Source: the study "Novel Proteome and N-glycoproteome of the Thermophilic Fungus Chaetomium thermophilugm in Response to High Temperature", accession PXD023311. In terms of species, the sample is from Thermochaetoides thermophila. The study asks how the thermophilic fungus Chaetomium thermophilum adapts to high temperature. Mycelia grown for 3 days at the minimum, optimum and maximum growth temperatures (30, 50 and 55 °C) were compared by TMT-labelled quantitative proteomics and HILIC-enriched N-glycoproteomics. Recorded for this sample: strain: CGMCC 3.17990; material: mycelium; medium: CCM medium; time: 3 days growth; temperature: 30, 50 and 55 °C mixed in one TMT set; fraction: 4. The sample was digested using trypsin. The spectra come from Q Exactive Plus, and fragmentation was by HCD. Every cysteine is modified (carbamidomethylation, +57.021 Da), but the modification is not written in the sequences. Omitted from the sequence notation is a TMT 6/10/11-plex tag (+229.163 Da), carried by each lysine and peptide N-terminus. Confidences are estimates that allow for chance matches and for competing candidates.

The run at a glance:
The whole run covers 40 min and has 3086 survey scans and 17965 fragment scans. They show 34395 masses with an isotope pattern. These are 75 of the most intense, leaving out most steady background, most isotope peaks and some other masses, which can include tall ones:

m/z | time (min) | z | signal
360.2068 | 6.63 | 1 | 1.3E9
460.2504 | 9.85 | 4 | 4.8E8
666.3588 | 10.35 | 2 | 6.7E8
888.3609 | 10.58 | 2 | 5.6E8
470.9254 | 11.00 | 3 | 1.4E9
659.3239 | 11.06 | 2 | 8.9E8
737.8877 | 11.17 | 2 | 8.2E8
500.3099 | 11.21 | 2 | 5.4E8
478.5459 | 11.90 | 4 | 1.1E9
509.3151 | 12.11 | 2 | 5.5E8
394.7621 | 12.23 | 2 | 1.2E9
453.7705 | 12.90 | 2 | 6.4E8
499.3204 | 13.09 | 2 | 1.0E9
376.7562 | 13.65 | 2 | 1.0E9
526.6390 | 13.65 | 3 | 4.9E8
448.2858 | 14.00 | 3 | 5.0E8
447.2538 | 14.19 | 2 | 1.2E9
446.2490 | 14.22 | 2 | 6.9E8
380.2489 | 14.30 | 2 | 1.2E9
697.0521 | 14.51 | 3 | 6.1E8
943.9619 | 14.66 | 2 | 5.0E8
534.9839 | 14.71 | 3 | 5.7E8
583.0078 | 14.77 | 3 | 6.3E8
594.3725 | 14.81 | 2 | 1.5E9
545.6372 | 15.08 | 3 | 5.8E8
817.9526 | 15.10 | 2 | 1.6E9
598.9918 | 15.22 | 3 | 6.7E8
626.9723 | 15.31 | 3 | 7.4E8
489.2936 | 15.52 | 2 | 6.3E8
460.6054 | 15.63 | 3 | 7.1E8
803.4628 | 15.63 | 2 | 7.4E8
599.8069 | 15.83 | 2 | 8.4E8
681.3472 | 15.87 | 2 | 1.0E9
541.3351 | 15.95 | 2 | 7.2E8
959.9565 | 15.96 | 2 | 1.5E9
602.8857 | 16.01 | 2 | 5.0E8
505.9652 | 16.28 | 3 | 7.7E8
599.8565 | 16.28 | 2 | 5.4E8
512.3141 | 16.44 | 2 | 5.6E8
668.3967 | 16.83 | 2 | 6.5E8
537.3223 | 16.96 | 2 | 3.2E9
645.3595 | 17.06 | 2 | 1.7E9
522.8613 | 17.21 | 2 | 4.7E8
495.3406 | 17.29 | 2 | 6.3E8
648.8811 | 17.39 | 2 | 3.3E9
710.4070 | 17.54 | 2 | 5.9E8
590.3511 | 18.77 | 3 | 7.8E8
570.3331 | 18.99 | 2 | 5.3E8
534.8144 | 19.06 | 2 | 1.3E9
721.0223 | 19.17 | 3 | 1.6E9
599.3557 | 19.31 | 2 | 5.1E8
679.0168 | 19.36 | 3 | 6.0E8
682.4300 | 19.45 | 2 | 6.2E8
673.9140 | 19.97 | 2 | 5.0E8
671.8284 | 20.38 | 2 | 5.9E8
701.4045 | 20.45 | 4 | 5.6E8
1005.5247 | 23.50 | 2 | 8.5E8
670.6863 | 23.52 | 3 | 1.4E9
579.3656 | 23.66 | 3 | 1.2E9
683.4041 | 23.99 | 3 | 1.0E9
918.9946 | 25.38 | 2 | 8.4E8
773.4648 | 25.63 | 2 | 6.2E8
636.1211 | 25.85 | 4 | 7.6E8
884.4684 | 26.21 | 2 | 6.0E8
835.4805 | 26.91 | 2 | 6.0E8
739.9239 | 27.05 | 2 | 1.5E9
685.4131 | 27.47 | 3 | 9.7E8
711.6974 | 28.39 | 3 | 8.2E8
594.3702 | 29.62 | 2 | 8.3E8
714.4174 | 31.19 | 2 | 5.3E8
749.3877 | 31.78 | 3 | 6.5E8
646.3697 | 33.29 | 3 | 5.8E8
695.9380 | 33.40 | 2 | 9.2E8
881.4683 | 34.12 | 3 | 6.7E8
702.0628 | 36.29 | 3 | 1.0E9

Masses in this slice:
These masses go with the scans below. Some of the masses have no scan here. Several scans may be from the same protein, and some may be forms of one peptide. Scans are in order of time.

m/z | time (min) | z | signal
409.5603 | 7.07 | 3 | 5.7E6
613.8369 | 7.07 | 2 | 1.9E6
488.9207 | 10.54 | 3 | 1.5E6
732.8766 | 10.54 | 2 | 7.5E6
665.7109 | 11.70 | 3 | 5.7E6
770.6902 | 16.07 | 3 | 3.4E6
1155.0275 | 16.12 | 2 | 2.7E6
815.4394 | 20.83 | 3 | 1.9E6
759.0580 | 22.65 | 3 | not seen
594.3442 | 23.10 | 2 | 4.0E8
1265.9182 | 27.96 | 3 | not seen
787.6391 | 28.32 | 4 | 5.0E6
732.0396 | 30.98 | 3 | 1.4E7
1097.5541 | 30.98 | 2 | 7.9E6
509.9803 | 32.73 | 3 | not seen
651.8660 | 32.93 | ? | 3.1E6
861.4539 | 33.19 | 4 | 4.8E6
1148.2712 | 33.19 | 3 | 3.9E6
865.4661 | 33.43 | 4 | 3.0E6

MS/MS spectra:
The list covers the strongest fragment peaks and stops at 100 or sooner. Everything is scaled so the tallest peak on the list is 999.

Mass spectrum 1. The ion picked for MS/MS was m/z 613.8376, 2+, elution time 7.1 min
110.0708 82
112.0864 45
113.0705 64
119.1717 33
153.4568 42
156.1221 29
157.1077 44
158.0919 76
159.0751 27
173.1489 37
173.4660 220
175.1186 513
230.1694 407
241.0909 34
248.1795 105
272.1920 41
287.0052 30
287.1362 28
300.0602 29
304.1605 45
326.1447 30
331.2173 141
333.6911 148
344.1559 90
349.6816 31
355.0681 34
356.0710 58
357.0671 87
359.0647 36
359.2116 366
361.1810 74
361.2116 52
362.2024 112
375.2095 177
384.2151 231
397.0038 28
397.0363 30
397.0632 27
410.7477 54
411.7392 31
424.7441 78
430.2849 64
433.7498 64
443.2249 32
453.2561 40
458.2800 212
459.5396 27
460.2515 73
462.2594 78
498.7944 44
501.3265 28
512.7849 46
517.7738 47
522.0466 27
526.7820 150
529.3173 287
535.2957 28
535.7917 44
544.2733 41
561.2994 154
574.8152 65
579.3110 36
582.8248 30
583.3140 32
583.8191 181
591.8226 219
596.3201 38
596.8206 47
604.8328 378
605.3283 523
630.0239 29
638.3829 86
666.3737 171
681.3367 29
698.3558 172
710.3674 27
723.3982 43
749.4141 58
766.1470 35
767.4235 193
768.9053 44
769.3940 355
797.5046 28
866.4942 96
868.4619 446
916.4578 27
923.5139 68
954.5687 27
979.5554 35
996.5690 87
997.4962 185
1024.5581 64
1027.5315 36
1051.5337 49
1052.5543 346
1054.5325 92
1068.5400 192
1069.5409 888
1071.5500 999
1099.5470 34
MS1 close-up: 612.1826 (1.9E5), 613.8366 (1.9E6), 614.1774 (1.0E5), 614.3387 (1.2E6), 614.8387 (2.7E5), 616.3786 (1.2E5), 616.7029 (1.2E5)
Top candidate: EVAHTVGER
Confidence: 0.99
Peak identities: immonium H 110.07, immonium R-NH3 112.09, y(1)-H2O 157.11, y(1)-NH3 158.09, y(1) 175.12, tag ion 230.17, y(2)-NH3 287.14, y(2) 304.16, a(1) 331.22, b(4)++ 333.69, y(3)-NH3 344.16, y(6)++ 349.68, b(1) 359.21, y(3) 361.18, b(5)-H2O++ 375.21, b(5)++ 384.22, b(6)-H2O++ 424.74, a(2) 430.28, b(6)++ 433.75, y(4)-NH3 443.22, b(7)-H2O++ 453.26, b(2) 458.28, y(4) 460.25, b(7)++ 462.26, a(3) 501.33, b(8)-H2O++ 517.77, b(8)++ 526.78, b(3) 529.32, y(5)-NH3 544.27, y(5) 561.30, prec-H2O++ 604.83, prec-NH3++ 605.33, a(4) 638.38, b(4) 666.37, y(6)-NH3 681.34, y(6) 698.36, b(5)-H2O 749.41, b(5) 767.42, y(7) 769.39, b(6) 866.49, y(8) 868.46, b(7) 923.51, a(8) 1024.56, b(8) 1052.55

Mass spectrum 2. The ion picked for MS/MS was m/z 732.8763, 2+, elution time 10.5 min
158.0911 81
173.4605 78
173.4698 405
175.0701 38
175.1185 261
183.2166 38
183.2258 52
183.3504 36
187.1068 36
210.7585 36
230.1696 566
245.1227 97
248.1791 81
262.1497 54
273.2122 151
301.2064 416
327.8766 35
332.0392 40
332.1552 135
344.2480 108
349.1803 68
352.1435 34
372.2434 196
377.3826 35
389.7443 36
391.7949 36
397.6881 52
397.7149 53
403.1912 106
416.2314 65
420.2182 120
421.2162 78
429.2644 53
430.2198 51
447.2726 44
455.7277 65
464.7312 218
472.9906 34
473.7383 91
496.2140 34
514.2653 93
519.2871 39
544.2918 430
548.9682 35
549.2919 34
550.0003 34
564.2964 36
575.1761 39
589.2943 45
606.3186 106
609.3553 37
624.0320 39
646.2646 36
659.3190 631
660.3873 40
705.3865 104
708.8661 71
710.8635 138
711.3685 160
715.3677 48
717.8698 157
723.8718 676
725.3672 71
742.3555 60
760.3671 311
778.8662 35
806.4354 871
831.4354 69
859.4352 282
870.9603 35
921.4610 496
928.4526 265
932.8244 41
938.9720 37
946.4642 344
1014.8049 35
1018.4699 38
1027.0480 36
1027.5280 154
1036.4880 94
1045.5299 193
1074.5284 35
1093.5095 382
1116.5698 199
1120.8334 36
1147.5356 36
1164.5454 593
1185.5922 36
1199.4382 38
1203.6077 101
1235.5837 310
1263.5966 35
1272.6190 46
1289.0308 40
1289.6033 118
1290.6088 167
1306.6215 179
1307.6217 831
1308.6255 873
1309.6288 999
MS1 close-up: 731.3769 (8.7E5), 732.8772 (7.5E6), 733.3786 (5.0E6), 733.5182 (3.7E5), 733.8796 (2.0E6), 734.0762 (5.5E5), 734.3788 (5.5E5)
Top candidate: AAGDDTVSVASSR
Confidence: 0.99
Peak identities: y(1)-NH3 158.09, int SS 175.07, y(1) 175.12, int VS 187.11, tag ion 230.17, y(2)-NH3 245.12, y(2) 262.15, a(1) 273.21, b(1) 301.21, y(3)-NH3 332.16, a(2) 344.25, y(3) 349.18, b(2) 372.24, y(4)-NH3 403.19, y(4) 420.22, b(3) 429.26, y(5) 519.29, b(4) 544.29, y(6)-NH3 589.29, y(6) 606.32, b(5) 659.32, y(7) 705.39, prec-H2O++ 723.87, b(6)-H2O 742.36, b(6) 760.37, y(8) 806.44, a(7) 831.44, b(7) 859.44, y(9) 921.46, b(8)-H2O 928.45, b(8) 946.46, y(10)-H2O 1018.47, b(9)-H2O 1027.53, y(10) 1036.49, b(9) 1045.53, y(11) 1093.51, b(10) 1116.57, y(12) 1164.55, b(11)-H2O 1185.59, b(11) 1203.61, b(12)-H2O 1272.62

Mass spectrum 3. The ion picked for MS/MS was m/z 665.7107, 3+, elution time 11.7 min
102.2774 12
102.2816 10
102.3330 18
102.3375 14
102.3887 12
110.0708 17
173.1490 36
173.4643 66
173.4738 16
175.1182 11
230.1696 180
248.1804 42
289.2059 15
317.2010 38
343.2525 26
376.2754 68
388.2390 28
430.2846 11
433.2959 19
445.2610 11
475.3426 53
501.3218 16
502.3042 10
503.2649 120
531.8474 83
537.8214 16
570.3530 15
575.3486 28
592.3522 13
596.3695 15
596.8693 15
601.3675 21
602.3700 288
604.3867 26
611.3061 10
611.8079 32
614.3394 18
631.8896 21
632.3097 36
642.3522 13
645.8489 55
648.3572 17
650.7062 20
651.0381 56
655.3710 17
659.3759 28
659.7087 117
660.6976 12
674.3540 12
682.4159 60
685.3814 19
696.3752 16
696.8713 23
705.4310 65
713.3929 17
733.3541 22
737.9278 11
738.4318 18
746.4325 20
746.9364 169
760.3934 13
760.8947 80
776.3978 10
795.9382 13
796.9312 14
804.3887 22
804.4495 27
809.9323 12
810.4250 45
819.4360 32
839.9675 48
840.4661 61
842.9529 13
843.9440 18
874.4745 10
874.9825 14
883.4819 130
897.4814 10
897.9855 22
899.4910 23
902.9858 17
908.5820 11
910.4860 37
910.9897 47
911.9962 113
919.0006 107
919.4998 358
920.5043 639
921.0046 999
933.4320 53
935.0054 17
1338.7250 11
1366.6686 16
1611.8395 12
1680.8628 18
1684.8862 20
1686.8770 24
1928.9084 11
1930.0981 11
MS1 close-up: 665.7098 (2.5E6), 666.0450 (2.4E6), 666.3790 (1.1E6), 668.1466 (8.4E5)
Top candidate: SADETAEKTEVK
Confidence: 0.99
Peak identities: tag ion 230.17, a(1) 289.21, b(1) 317.20, y(1) 376.28, b(2) 388.24, y(2) 475.34, b(3) 503.26, y(5)++ 531.85, y(6)++ 596.37, y(6)++ iso1 596.87, y(3) 604.39, y(7)++ 631.89, b(4) 632.31, b(8)++ 645.85, prec-H2O+++ 659.71, y(8)++ 682.42, b(9)++ 696.38, b(9)++ iso1 696.87, y(4) 705.43, b(5) 733.35, y(9)-H2O++ 737.93, y(9)-H2O++ iso1 738.43, y(9)++ 746.94, b(10)++ 760.89, a(6) 776.40, y(10)-NH3++ 795.94, b(6) 804.39, y(10)++ 804.45, b(11)++ 810.43, y(11)++ 839.97, y(11)++ iso1 840.47, b(7) 933.43

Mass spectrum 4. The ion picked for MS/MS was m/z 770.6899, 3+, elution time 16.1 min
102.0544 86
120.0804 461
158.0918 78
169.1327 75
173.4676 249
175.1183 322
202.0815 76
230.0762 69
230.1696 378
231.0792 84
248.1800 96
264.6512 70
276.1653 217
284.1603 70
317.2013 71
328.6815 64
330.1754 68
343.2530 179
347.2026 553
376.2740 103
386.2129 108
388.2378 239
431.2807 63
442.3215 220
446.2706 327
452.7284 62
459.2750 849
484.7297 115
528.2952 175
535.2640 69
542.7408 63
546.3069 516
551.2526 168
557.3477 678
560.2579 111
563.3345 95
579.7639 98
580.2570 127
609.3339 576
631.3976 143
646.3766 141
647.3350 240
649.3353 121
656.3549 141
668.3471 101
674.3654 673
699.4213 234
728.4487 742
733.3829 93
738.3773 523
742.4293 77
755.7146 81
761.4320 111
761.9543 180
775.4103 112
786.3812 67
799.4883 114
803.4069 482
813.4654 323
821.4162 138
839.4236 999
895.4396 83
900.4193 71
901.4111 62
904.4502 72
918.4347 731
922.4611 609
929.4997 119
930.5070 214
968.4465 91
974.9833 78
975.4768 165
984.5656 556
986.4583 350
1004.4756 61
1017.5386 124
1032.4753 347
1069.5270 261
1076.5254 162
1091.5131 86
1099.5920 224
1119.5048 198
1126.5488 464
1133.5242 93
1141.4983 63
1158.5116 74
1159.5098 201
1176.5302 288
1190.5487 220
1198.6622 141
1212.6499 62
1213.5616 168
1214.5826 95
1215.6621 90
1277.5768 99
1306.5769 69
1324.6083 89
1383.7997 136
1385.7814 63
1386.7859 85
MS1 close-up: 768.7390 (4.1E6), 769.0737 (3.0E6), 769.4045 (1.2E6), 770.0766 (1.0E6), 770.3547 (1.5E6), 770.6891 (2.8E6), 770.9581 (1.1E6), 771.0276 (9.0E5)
Top candidate: SAASQEDNSGFM[+15.9949]TEYVATR selected as M+1
Confidence: 0.99
Peak identities: immonium E 102.05, immonium F 120.08, y(1)-NH3 158.09, y(1) 175.12, int NS 202.08, int DN 230.08, tag ion 230.17, y(2) 276.17, b(1) 317.20, y(3)-NH3 330.18, y(3) 347.20, b(2) 388.24, a(3) 431.28, y(4) 446.27, b(3) 459.28, y(8)-H2O++ 484.73, b(4)-H2O 528.30, b(4) 546.31, y(5) 609.33, b(5)-H2O 656.35, b(5) 674.37, y(6) 738.38, a(6) 775.41, b(6)-NH3 786.38, b(6) 803.41, y(7)-H2O 821.42, y(7) 839.42, b(7)-H2O 900.42, b(7)-NH3 901.41, b(7) 918.43, y(8)-CH4SO 922.46, y(8)-H2O 968.45, y(8) 986.46, a(8) 1004.48, b(8) 1032.48, y(9)-CH4SO 1069.53, a(9) 1091.51, b(9) 1119.50, y(10)-CH4SO 1126.55, y(9) 1133.52, b(10)-H2O 1158.51, b(10)-NH3 1159.51, b(10) 1176.53, y(10) 1190.55, y(11) 1277.58, b(11)-NH3 1306.58

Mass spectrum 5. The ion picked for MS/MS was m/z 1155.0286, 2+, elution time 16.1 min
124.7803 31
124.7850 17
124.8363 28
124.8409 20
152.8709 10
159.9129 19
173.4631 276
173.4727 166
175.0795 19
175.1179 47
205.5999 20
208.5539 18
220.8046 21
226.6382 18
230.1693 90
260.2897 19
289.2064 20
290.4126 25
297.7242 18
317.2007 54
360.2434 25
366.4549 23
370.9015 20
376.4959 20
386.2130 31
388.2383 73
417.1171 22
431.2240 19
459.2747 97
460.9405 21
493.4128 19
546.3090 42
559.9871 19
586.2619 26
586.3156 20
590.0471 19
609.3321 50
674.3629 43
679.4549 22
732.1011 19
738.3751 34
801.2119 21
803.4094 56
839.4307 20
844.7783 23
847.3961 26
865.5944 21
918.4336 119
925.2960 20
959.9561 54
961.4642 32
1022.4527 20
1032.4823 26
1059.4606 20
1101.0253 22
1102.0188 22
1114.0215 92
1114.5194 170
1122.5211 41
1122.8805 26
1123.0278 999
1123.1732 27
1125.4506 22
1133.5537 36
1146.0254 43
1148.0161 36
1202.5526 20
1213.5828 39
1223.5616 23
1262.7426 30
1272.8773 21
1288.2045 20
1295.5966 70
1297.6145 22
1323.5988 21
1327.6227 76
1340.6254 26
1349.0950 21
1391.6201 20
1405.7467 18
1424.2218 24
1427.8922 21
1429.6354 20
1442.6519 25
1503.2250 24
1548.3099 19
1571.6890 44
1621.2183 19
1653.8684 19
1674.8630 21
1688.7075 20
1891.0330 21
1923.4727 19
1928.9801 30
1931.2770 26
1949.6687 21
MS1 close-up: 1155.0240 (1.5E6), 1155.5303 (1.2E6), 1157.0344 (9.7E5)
Top candidate: SAASQEDNSGFM[+15.9949]TEYVATR
Confidence: 0.99
Peak identities: y(1) 175.12, tag ion 230.17, a(1) 289.21, b(1) 317.20, a(2) 360.24, b(2) 388.24, b(3) 459.27, b(4) 546.31, y(5) 609.33, b(5) 674.36, y(6) 738.38, b(6) 803.41, y(7) 839.43, b(7) 918.43, b(8) 1032.48, prec-CH4SO++ 1123.03, prec-H2O++ 1146.03, y(11)-CH4SO 1213.58, a(11) 1295.60, b(11) 1323.60, y(12)-CH4SO 1327.62, y(12) 1391.62, y(13)-CH4SO 1442.65, b(13) 1571.69

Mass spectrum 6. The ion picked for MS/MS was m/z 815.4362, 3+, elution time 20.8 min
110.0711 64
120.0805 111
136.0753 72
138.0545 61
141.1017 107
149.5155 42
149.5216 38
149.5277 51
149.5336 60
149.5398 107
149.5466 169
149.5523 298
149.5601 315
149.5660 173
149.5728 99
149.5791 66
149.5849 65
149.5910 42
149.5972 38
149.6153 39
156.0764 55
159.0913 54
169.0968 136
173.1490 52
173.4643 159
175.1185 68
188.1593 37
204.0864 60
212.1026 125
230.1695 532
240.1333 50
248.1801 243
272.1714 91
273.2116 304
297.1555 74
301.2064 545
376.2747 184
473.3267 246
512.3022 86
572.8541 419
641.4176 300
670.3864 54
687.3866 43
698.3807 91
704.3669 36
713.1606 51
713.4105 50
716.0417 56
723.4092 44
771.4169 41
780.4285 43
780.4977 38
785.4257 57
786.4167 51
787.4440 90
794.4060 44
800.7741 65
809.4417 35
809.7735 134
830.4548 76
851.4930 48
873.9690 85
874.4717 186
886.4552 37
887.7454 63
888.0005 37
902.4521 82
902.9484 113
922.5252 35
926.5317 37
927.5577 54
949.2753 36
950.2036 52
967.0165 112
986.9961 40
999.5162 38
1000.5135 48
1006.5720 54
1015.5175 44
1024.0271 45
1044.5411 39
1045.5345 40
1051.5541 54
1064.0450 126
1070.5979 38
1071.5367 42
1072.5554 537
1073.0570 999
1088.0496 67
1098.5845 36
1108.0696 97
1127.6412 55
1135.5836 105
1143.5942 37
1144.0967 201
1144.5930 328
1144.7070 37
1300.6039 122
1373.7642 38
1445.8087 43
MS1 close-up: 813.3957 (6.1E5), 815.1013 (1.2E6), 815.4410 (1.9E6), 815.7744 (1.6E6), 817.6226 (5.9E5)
Top candidate: APNWSTNANDTVFRPAPK
Confidence: 0.99
Peak identities: immonium F 120.08, immonium W 159.09, tag ion 230.17, a(1) 273.21, b(1) 301.21, y(1) 376.27, y(2) 473.33, b(3) 512.30, y(8)++ 572.85, y(4) 641.42, a(4) 670.39, y(10)++ 687.39, b(4) 698.38, y(12)-NH3++ 771.42, y(5)-NH3 780.50, prec-H2O+++ 809.44, prec-NH3+++ 809.77, y(13)++ 830.45, y(14)++ 873.97, b(6) 886.46, b(14)++ 902.45, b(14)++ iso1 902.95, y(6)-NH3 927.56, y(15)++ 967.02, b(7) 1000.51, y(16)-NH3++ 1015.52, y(16)++ 1024.03, y(17)-NH3++ 1064.05, b(8) 1071.54, y(17)++ 1072.56, y(17)++ iso1 1073.06, y(8) 1144.71, b(10) 1300.60, y(10) 1373.76

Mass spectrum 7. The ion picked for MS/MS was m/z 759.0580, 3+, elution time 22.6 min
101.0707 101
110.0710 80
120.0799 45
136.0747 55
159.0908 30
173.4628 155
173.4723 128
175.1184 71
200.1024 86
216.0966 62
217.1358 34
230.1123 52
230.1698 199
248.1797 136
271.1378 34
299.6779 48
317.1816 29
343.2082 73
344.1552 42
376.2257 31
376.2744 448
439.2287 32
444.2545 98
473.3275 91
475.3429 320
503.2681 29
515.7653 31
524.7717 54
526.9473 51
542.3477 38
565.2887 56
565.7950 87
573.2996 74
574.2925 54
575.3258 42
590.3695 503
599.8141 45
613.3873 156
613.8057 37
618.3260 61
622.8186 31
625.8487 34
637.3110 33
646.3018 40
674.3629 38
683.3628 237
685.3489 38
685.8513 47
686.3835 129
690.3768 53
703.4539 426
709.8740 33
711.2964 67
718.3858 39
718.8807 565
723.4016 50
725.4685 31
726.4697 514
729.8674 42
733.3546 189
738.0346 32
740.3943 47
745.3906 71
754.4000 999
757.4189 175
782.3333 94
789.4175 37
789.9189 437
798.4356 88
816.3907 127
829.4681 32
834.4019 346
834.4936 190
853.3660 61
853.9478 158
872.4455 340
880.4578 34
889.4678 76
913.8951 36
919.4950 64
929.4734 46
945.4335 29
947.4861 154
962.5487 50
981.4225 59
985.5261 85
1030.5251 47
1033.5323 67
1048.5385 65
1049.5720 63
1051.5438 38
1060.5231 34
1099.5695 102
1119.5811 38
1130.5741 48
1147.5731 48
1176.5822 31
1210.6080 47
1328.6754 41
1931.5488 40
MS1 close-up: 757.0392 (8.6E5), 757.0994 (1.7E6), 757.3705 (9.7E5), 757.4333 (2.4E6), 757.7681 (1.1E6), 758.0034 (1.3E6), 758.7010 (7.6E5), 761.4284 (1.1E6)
Top candidate: SSVDDTITQNLN[+0.9840]ALETPAR
Confidence: 0.99
Peak identities: immonium Q 101.07, y(1) 175.12, tag ion 230.17, y(3) 343.21, int TQN 344.16, y(4) 444.25, y(5) 573.30, b(4) 618.33, y(6) 686.38, b(5) 733.35, y(7)-NH3 740.39, y(7) 757.42, b(6)-H2O 816.39, b(6) 834.40, y(8) 872.45, a(7) 919.50, b(7)-H2O 929.47, b(7) 947.49, y(9) 985.53, b(8)-H2O 1030.53, b(8) 1048.54, y(10) 1099.57, b(9) 1176.58, y(11)-NH3 1210.61, y(12) 1328.68

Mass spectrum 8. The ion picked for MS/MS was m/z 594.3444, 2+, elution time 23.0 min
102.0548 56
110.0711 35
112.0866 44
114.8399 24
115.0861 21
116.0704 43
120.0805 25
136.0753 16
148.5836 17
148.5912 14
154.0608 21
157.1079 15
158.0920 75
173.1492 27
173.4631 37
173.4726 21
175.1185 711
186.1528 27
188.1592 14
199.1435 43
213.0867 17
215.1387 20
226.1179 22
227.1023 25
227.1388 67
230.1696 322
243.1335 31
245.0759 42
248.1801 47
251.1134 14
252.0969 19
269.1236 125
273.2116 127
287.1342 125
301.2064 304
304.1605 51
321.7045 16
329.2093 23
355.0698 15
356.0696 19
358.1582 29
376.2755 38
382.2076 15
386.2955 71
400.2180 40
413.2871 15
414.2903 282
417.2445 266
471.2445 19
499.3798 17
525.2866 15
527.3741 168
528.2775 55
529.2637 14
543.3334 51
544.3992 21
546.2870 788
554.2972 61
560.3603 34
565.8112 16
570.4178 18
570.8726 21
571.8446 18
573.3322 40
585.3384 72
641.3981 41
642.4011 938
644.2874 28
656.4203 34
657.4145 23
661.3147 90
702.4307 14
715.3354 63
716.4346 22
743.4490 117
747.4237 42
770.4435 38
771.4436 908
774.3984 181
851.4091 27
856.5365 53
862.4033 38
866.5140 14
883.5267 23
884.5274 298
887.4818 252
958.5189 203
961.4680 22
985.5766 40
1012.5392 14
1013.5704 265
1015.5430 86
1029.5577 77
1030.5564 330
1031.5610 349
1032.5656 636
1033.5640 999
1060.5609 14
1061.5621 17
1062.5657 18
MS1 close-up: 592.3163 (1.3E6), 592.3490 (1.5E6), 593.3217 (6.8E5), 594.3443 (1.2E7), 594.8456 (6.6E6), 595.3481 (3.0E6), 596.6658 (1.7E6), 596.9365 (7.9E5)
Top candidate: AIIDEIER
Confidence: 0.99
Peak identities: immonium E 102.05, immonium R-NH3 112.09, y(1)-H2O 157.11, y(1)-NH3 158.09, y(1) 175.12, int EI-CO 215.14, tag ion 230.17, int EI 243.13, int DE 245.08, a(1) 273.21, y(2)-NH3 287.13, b(1) 301.21, y(2) 304.16, int IDE 358.16, a(2) 386.30, y(3)-NH3 400.22, b(2) 414.29, y(3) 417.24, int IIDE 471.24, a(3) 499.38, b(3) 527.37, y(4)-H2O 528.28, y(4)-NH3 529.26, y(4) 546.29, prec-H2O++ 585.34, b(4) 642.40, y(5)-NH3 644.29, y(5) 661.31, a(5) 743.45, b(5) 771.44, y(6) 774.40, a(6) 856.54, b(6)-H2O 866.51, b(6) 884.53, y(7) 887.48, a(7) 985.58, b(7) 1013.57

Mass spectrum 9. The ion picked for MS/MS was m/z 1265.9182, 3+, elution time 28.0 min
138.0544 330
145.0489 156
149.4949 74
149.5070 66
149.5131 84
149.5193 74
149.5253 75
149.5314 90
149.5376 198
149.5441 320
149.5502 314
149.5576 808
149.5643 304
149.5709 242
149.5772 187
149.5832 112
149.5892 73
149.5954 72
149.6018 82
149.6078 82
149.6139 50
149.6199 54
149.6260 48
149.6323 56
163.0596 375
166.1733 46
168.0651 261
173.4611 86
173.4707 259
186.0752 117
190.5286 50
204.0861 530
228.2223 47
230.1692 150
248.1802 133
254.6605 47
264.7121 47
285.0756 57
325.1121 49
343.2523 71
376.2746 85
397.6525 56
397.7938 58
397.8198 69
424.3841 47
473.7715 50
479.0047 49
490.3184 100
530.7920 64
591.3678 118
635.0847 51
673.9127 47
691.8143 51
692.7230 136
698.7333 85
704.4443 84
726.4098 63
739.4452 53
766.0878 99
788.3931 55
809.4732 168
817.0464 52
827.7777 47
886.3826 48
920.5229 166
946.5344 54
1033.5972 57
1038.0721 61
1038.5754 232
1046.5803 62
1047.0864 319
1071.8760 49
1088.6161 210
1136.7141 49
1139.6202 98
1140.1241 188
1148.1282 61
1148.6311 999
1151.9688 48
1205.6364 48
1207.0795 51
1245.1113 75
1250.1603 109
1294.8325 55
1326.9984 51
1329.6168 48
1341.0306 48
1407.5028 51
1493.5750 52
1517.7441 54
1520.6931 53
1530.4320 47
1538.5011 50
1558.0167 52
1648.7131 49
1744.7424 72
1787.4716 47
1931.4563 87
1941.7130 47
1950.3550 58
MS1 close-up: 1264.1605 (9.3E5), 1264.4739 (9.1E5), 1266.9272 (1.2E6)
Top candidate: LFTFAHN[+1702.5813]LSEITNK
Confidence: 0.90
Peak identities: ox HexNAc fragment 138.05, ox HexNAc-2H2O 168.07, ox HexNAc-H2O 186.08, ox HexNAc 204.09, tag ion 230.17, b(1) 343.25, y(1) 376.27, b(6)++ 473.77, b(2) 490.32, b(7)++ 530.79, b(3) 591.37, y(4) 704.44, Y1+++ 766.09, b(5) 809.47, y(6) 920.52, b(6) 946.53, y(7) 1033.60, Y0++ 1047.09, Y1++ 1148.63, Y2++ 1250.16

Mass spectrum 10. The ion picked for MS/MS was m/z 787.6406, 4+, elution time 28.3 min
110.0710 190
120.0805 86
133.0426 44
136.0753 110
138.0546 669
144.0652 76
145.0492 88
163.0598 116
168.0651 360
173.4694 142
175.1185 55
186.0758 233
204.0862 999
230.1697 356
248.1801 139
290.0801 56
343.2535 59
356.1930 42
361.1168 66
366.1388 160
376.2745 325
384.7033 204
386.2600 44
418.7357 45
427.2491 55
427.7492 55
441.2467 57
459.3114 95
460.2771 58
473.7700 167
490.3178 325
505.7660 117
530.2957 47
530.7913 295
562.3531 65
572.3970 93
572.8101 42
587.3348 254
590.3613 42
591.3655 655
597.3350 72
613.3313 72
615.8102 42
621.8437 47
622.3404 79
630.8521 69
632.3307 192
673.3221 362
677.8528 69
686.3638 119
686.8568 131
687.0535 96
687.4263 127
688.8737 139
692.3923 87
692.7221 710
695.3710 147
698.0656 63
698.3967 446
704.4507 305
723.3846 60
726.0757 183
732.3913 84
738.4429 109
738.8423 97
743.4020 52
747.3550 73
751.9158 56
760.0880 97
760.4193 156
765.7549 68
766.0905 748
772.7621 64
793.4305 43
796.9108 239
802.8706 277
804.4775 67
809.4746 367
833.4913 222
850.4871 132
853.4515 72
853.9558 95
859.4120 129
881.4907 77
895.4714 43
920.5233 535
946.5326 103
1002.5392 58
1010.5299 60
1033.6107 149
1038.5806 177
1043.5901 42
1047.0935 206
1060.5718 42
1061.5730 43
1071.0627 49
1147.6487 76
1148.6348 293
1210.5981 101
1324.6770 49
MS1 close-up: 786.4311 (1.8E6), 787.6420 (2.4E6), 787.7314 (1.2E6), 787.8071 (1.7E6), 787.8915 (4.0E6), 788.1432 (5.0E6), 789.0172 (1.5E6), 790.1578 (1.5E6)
Top candidate: LFTFAHN[+1054.3700]LSEITNK
Confidence: 0.90
Peak identities: immonium H 110.07, immonium F 120.08, ox HexNAc fragment 138.05, ox HexNAc fragment 144.07, ox HexNAc-2H2O 168.07, ox HexNAc-H2O 186.08, ox HexNAc 204.09, tag ion 230.17, b(1) 343.25, ox HexHexNAc 366.14, y(1) 376.27, b(6)++ 473.77, b(2) 490.32, b(7)++ 530.79, b(8)++ 587.33, b(3) 591.37, b(9)-H2O++ 621.84, b(9)-NH3++ 622.34, b(9)++ 630.85, b(10)-H2O++ 686.36, b(10)-NH3++ 686.86, y(4)-NH3 687.43, b(10)++ 695.37, Y0+++ 698.40, y(4) 704.45, b(4) 738.44, b(11)-NH3++ 743.40, b(11)++ 751.92, Y1+++ 766.09, b(12)-H2O++ 793.43, b(5) 809.47, y(5) 833.49, y(6) 920.52, b(6) 946.53, y(7) 1033.61, Y0++ 1047.09, b(7) 1060.57, b(7) iso1 1061.57, y(8) 1147.65, Y1++ 1148.63

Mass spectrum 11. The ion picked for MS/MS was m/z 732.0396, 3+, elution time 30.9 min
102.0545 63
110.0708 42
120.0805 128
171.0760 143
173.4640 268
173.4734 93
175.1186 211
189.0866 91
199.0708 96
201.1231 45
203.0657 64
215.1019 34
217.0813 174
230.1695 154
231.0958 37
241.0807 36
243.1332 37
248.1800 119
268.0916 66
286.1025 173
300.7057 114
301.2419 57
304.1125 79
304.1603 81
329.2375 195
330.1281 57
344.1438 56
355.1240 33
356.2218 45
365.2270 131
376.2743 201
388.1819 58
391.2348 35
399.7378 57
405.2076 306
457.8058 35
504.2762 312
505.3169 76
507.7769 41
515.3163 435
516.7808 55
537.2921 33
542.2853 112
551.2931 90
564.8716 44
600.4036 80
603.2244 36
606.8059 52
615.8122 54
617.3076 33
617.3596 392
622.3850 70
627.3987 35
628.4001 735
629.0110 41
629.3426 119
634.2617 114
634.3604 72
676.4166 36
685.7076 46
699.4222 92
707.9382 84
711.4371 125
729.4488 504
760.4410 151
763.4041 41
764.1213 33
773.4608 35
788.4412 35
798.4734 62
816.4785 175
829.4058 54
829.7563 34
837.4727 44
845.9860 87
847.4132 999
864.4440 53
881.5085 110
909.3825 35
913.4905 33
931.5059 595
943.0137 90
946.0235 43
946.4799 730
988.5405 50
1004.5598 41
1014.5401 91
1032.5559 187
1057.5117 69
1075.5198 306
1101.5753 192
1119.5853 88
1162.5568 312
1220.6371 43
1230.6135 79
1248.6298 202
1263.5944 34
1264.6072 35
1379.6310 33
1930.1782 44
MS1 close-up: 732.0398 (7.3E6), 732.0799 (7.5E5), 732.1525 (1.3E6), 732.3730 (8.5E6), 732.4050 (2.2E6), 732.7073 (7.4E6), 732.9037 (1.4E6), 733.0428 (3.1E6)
Top candidate: VWITSDTSEVDDLVTER
Confidence: 0.99
Peak identities: immonium E 102.05, int TS-H2O 171.08, y(1) 175.12, int TS 189.09, int DT-H2O 199.07, int VT 201.12, int SD 203.07, int VD 215.10, int DT 217.08, tag ion 230.17, int TE 231.10, int TSD-H2O 286.10, a(1) 301.24, int TSD 304.11, y(2) 304.16, b(1) 329.24, int VDD 330.13, int EVD 344.14, y(3)-NH3 388.18, y(3) 405.21, y(4) 504.28, b(2) 515.32, a(3) 600.40, y(5) 617.36, b(3) 628.40, b(4)-H2O 711.44, b(4) 729.45, b(5)-H2O 798.47, b(5) 816.48, y(7)-H2O 829.41, y(7) 847.41, b(6)-H2O 913.49, b(6) 931.51, y(8) 946.48, a(7) 1004.56, b(7)-H2O 1014.54, b(7) 1032.56, y(9)-H2O 1057.51, y(9) 1075.52, b(8)-H2O 1101.58, b(8) 1119.59, y(10) 1162.56, a(9) 1220.64, b(9)-H2O 1230.61, b(9) 1248.63, y(11) 1263.59, y(11) iso1 1264.61

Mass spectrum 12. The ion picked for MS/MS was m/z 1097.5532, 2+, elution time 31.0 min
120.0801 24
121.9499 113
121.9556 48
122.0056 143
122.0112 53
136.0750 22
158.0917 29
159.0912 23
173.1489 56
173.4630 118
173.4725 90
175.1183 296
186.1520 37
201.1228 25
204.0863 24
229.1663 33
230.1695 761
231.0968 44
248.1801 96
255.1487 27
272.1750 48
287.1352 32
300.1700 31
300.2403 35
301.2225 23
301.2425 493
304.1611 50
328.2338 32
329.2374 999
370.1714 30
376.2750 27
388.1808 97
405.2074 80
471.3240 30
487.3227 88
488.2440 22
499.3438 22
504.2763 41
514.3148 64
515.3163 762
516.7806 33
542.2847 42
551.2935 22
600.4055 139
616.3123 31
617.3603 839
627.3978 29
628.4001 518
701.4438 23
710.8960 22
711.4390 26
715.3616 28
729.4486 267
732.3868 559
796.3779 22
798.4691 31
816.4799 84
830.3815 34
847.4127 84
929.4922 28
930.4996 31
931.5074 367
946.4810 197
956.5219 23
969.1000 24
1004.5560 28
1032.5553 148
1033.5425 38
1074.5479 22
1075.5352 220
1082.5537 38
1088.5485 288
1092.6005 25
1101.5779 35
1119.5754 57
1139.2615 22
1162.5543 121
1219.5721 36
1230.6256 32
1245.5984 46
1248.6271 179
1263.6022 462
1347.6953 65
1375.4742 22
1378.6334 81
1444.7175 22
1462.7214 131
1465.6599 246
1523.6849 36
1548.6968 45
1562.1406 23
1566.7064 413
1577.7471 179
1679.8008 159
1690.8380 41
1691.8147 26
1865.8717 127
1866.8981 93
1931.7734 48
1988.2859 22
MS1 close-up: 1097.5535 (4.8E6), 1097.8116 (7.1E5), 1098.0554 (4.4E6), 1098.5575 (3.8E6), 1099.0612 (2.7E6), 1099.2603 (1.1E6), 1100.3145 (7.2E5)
The same neutral mass as scan 11, at another charge and at about the same time. Recurring here: scan 11's y(2), y(3), y(4), y(5), y(7), y(8), y(10) and y(11).
Top candidate: VWITSDTSEVDDLVTER
Confidence: 0.99
Peak identities: y(1)-NH3 158.09, immonium W 159.09, y(1) 175.12, int VT 201.12, tag ion 230.17, int TE 231.10, int WI-CO 272.18, y(2)-NH3 287.14, int WI 300.17, a(1) 301.24, y(2) 304.16, b(1) 329.24, y(3)-NH3 388.18, y(3) 405.21, a(2) 487.32, y(4) 504.28, b(2) 515.32, a(3) 600.41, y(5) 617.36, b(3) 628.40, b(4)-H2O 711.44, y(6)-NH3 715.36, b(4) 729.45, y(6) 732.39, b(5)-H2O 798.47, b(5) 816.48, y(7)-NH3 830.38, y(7) 847.41, b(6) 931.51, y(8) 946.48, a(7) 1004.56, b(7) 1032.56, prec-H2O++ 1088.55, b(8)-H2O 1101.58, b(8) 1119.58, y(10) 1162.55, b(9)-H2O 1230.63, y(11)-H2O 1245.60, b(9) 1248.63, y(11) 1263.60, b(10) 1347.70, y(12) 1378.63, b(11)-H2O 1444.72, b(11) 1462.72, y(13) 1465.66, y(14)-H2O 1548.70, y(14) 1566.71, b(12) 1577.75, y(15) 1679.80, b(13) 1690.84, y(16) 1865.87

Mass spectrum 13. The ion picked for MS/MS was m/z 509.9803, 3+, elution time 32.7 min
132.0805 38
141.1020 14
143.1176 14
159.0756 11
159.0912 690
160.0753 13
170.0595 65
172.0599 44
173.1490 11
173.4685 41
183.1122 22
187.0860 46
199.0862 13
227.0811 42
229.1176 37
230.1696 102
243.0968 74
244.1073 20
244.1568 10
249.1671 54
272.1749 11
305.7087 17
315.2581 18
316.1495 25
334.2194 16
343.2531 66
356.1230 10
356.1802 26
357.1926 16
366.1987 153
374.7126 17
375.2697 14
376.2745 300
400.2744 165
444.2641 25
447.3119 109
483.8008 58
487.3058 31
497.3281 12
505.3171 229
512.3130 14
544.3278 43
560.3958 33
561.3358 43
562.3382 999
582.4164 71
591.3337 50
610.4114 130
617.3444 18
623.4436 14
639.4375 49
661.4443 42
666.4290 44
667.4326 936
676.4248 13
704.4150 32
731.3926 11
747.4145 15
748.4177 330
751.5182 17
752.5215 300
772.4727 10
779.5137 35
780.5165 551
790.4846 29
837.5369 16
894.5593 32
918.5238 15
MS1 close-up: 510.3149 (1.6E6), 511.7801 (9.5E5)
Top candidate: LGPLGLWGEK
Confidence: 0.99
Peak identities: immonium W 159.09, tag ion 230.17, int WG 244.11, y(2)-H2O++ 244.16, a(1) 315.26, b(1) 343.25, int GLW 357.19, y(4)-NH3++ 366.20, y(4)++ 374.71, y(1) 376.27, b(2) 400.27, y(2)-H2O 487.31, b(3) 497.33, y(2) 505.32, y(3)-H2O 544.33, y(3) 562.34, a(4) 582.42, b(4) 610.41, a(5) 639.44, b(5) 667.43, y(4)-NH3 731.39, y(4) 748.42, a(6) 752.52, b(6) 780.52, y(6) 918.52

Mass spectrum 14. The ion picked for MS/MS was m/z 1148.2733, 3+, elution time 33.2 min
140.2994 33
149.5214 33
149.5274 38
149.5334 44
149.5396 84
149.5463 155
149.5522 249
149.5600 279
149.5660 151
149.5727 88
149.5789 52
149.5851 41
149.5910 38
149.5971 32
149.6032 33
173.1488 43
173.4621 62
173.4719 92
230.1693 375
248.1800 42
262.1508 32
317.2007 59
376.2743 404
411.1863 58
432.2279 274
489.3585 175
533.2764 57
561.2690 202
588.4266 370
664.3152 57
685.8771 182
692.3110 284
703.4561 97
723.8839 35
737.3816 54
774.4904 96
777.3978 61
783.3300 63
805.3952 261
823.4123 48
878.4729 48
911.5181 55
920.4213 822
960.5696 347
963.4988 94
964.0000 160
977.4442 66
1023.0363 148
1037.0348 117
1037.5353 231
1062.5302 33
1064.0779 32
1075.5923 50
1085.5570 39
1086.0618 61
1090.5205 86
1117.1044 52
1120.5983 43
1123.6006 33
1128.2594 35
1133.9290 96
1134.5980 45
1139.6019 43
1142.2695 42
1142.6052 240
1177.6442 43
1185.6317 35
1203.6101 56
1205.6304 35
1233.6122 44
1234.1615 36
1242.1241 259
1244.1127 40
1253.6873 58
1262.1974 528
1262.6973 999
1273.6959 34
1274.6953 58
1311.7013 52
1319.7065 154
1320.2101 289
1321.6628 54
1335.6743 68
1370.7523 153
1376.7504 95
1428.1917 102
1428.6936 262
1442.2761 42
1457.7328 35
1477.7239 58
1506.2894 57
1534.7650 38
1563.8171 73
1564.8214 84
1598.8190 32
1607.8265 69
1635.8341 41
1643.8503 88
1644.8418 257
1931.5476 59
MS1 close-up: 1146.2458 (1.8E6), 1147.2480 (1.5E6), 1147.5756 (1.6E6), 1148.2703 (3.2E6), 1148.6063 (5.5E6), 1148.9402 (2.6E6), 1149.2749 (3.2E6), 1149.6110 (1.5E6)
Top candidate: SDEMIN[+0.9840]GIINRPALGNFPPTDWADVLK
Confidence: 0.99
Peak identities: tag ion 230.17, b(1) 317.20, y(1) 376.27, int PPTD 411.19, b(2) 432.23, y(2) 489.36, a(3) 533.28, b(3) 561.27, y(3) 588.43, a(4) 664.32, y(10)++ 685.88, b(4) 692.31, y(4) 703.46, b(11)++ 737.38, y(5) 774.49, b(12)-NH3++ 777.40, b(5) 805.40, b(6) 920.42, y(6) 960.57, b(16)++ 963.50, b(16)++ iso1 964.00, b(7) 977.44, b(17)++ 1037.03, b(17)++ iso1 1037.54, a(8) 1062.53, y(7) 1075.59, b(18)++ 1085.56, b(18)++ iso1 1086.06, b(8) 1090.52, y(18)++ 1120.60, prec-H2O+++ 1142.27, prec-NH3+++ 1142.61, b(9) 1203.61, b(21)-NH3++ 1233.61, b(21)++ 1242.12, y(21)-NH3++ 1253.69, y(21)++ 1262.20, y(21)++ iso1 1262.70, y(9) 1273.70, y(22)++ 1319.71, y(22)++ iso1 1320.21, y(10) 1370.75, b(24)++ 1428.19, b(24)++ iso1 1428.69, b(25)++ 1477.72, y(25)++ 1506.29, y(26)++ 1563.82

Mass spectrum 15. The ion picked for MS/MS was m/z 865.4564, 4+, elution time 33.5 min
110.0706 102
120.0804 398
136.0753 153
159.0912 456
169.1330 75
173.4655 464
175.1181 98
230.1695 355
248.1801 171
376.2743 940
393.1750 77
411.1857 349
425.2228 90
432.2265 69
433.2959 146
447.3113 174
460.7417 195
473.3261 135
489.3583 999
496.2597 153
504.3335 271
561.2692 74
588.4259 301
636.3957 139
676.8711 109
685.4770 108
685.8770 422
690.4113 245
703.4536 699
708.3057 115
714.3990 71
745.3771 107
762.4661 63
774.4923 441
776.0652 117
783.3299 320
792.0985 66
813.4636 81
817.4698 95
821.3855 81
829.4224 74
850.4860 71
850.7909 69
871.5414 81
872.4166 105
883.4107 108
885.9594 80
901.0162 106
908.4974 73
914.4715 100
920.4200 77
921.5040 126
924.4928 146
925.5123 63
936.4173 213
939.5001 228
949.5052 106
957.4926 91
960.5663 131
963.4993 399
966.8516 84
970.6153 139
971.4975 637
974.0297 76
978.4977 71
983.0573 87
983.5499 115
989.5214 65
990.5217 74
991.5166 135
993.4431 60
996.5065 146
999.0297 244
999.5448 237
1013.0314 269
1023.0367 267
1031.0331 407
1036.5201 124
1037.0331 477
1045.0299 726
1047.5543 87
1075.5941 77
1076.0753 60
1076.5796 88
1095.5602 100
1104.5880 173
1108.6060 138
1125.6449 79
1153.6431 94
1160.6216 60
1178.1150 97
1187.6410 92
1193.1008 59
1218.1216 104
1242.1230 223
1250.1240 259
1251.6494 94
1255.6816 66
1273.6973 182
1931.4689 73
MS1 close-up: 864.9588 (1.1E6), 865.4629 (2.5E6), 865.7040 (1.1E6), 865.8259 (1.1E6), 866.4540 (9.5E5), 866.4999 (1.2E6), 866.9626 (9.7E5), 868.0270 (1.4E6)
Against scan 14, the neutral mass is about 16.00 Da heavier. Shared peaks include that scan's y(2), y(3), y(4), y(5), y(6), y(7), y(9) and y(10)++. Shifted by that mass, divided by the ion's charge: scan 14's b(4) to 708.31, b(5) to 821.39, b(6) to 936.42, b(7) to 993.44, b(11)++ to 745.38.
Top candidate: SDEM[+15.9949]IN[+0.9840]GIINRPALGNFPPTDWADVLK
Confidence: 0.99
Peak identities: immonium F 120.08, immonium W 159.09, tag ion 230.17, y(1) 376.27, int PPTD 411.19, b(2) 432.23, y(2) 489.36, b(3) 561.27, y(3) 588.43, y(10)-H2O++ 676.87, y(10)++ 685.88, y(4) 703.45, b(4) 708.31, b(11)++ 745.38, y(5) 774.49, b(5) 821.39, b(13)++ 829.42, b(6)-CH4SO 872.42, b(14)++ 885.96, b(15)++ 914.47, b(6) 936.42, y(6) 960.57, y(24)+++ 966.85, b(16)++ 971.50, b(7) 993.44, b(17)-NH3++ 1036.52, b(17)++ 1045.03, y(7) 1075.59, b(21)++ 1250.12, y(9)-H2O 1255.68, y(9) 1273.70

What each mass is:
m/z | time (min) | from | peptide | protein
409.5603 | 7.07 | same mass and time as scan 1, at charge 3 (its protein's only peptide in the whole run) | EVAHTVGER | non-specific serine/threonine protein kinase (G0SBT9) (rests on one peptide)
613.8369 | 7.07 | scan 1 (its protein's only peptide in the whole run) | EVAHTVGER | non-specific serine/threonine protein kinase (G0SBT9) (rests on one peptide)
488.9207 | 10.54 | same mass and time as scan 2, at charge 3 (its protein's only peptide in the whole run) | AAGDDTVSVASSR | Choline kinase-like protein (G0S1N1) (rests on one peptide)
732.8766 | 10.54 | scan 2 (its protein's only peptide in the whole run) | AAGDDTVSVASSR | Choline kinase-like protein (G0S1N1) (rests on one peptide)
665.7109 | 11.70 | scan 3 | SADETAEKTEVK | Putative phosphate metabolism protein (G0S887)
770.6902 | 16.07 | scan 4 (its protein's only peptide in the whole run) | SAASQEDNSGFM[+15.9949]TEYVATR selected as M+1 | Mitogen-activated protein kinase (G0SB08) (rests on one peptide)
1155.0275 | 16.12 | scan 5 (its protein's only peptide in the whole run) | SAASQEDNSGFM[+15.9949]TEYVATR | Mitogen-activated protein kinase (G0SB08) (rests on one peptide)
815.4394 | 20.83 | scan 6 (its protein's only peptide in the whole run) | APNWSTNANDTVFRPAPK | Uncharacterized protein (G0RZV0) (rests on one peptide)
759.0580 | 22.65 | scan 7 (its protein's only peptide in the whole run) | SSVDDTITQNLN[+0.9840]ALETPAR | Caffeine-induced death protein Cid2 (G0S4M5) (rests on one peptide)
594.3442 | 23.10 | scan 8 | AIIDEIER | 4-aminobutyrate aminotransferase (G0S677)
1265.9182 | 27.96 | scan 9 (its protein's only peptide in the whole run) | LFTFAHN[+1702.5813]LSEITNK | Uncharacterized protein (G0S0F5) (rests on one peptide)
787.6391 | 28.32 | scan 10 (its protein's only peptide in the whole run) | LFTFAHN[+1054.3700]LSEITNK | Uncharacterized protein (G0S0F5) (rests on one peptide)
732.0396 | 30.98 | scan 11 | VWITSDTSEVDDLVTER | Putative phosphate metabolism protein (G0S887)
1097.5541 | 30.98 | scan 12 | VWITSDTSEVDDLVTER | Putative phosphate metabolism protein (G0S887)
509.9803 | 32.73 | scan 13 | LGPLGLWGEK | Putative phosphate metabolism protein (G0S887)
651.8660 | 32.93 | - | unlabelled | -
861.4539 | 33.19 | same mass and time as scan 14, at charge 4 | SDEMIN[+0.9840]GIINRPALGNFPPTDWADVLK | 4-aminobutyrate aminotransferase (G0S677)
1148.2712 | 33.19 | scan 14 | SDEMIN[+0.9840]GIINRPALGNFPPTDWADVLK | 4-aminobutyrate aminotransferase (G0S677)
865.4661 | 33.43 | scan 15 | SDEM[+15.9949]IN[+0.9840]GIINRPALGNFPPTDWADVLK | 4-aminobutyrate aminotransferase (G0S677)

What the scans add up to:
- Scans 3, 11, 12 and 13: 3 peptides of Putative phosphate metabolism protein (CTHT_0037950, G0S887, Chaetomium thermophilum). These scans cover residues 218-234, 298-307 and 728-739 of its 874 residues.
- Scans 8, 14 and 15: 2 peptides of 4-aminobutyrate aminotransferase (CTHT_0025770, G0S677, Chaetomium thermophilum). These scans cover residues 126-152 and 402-409 of its 506 residues.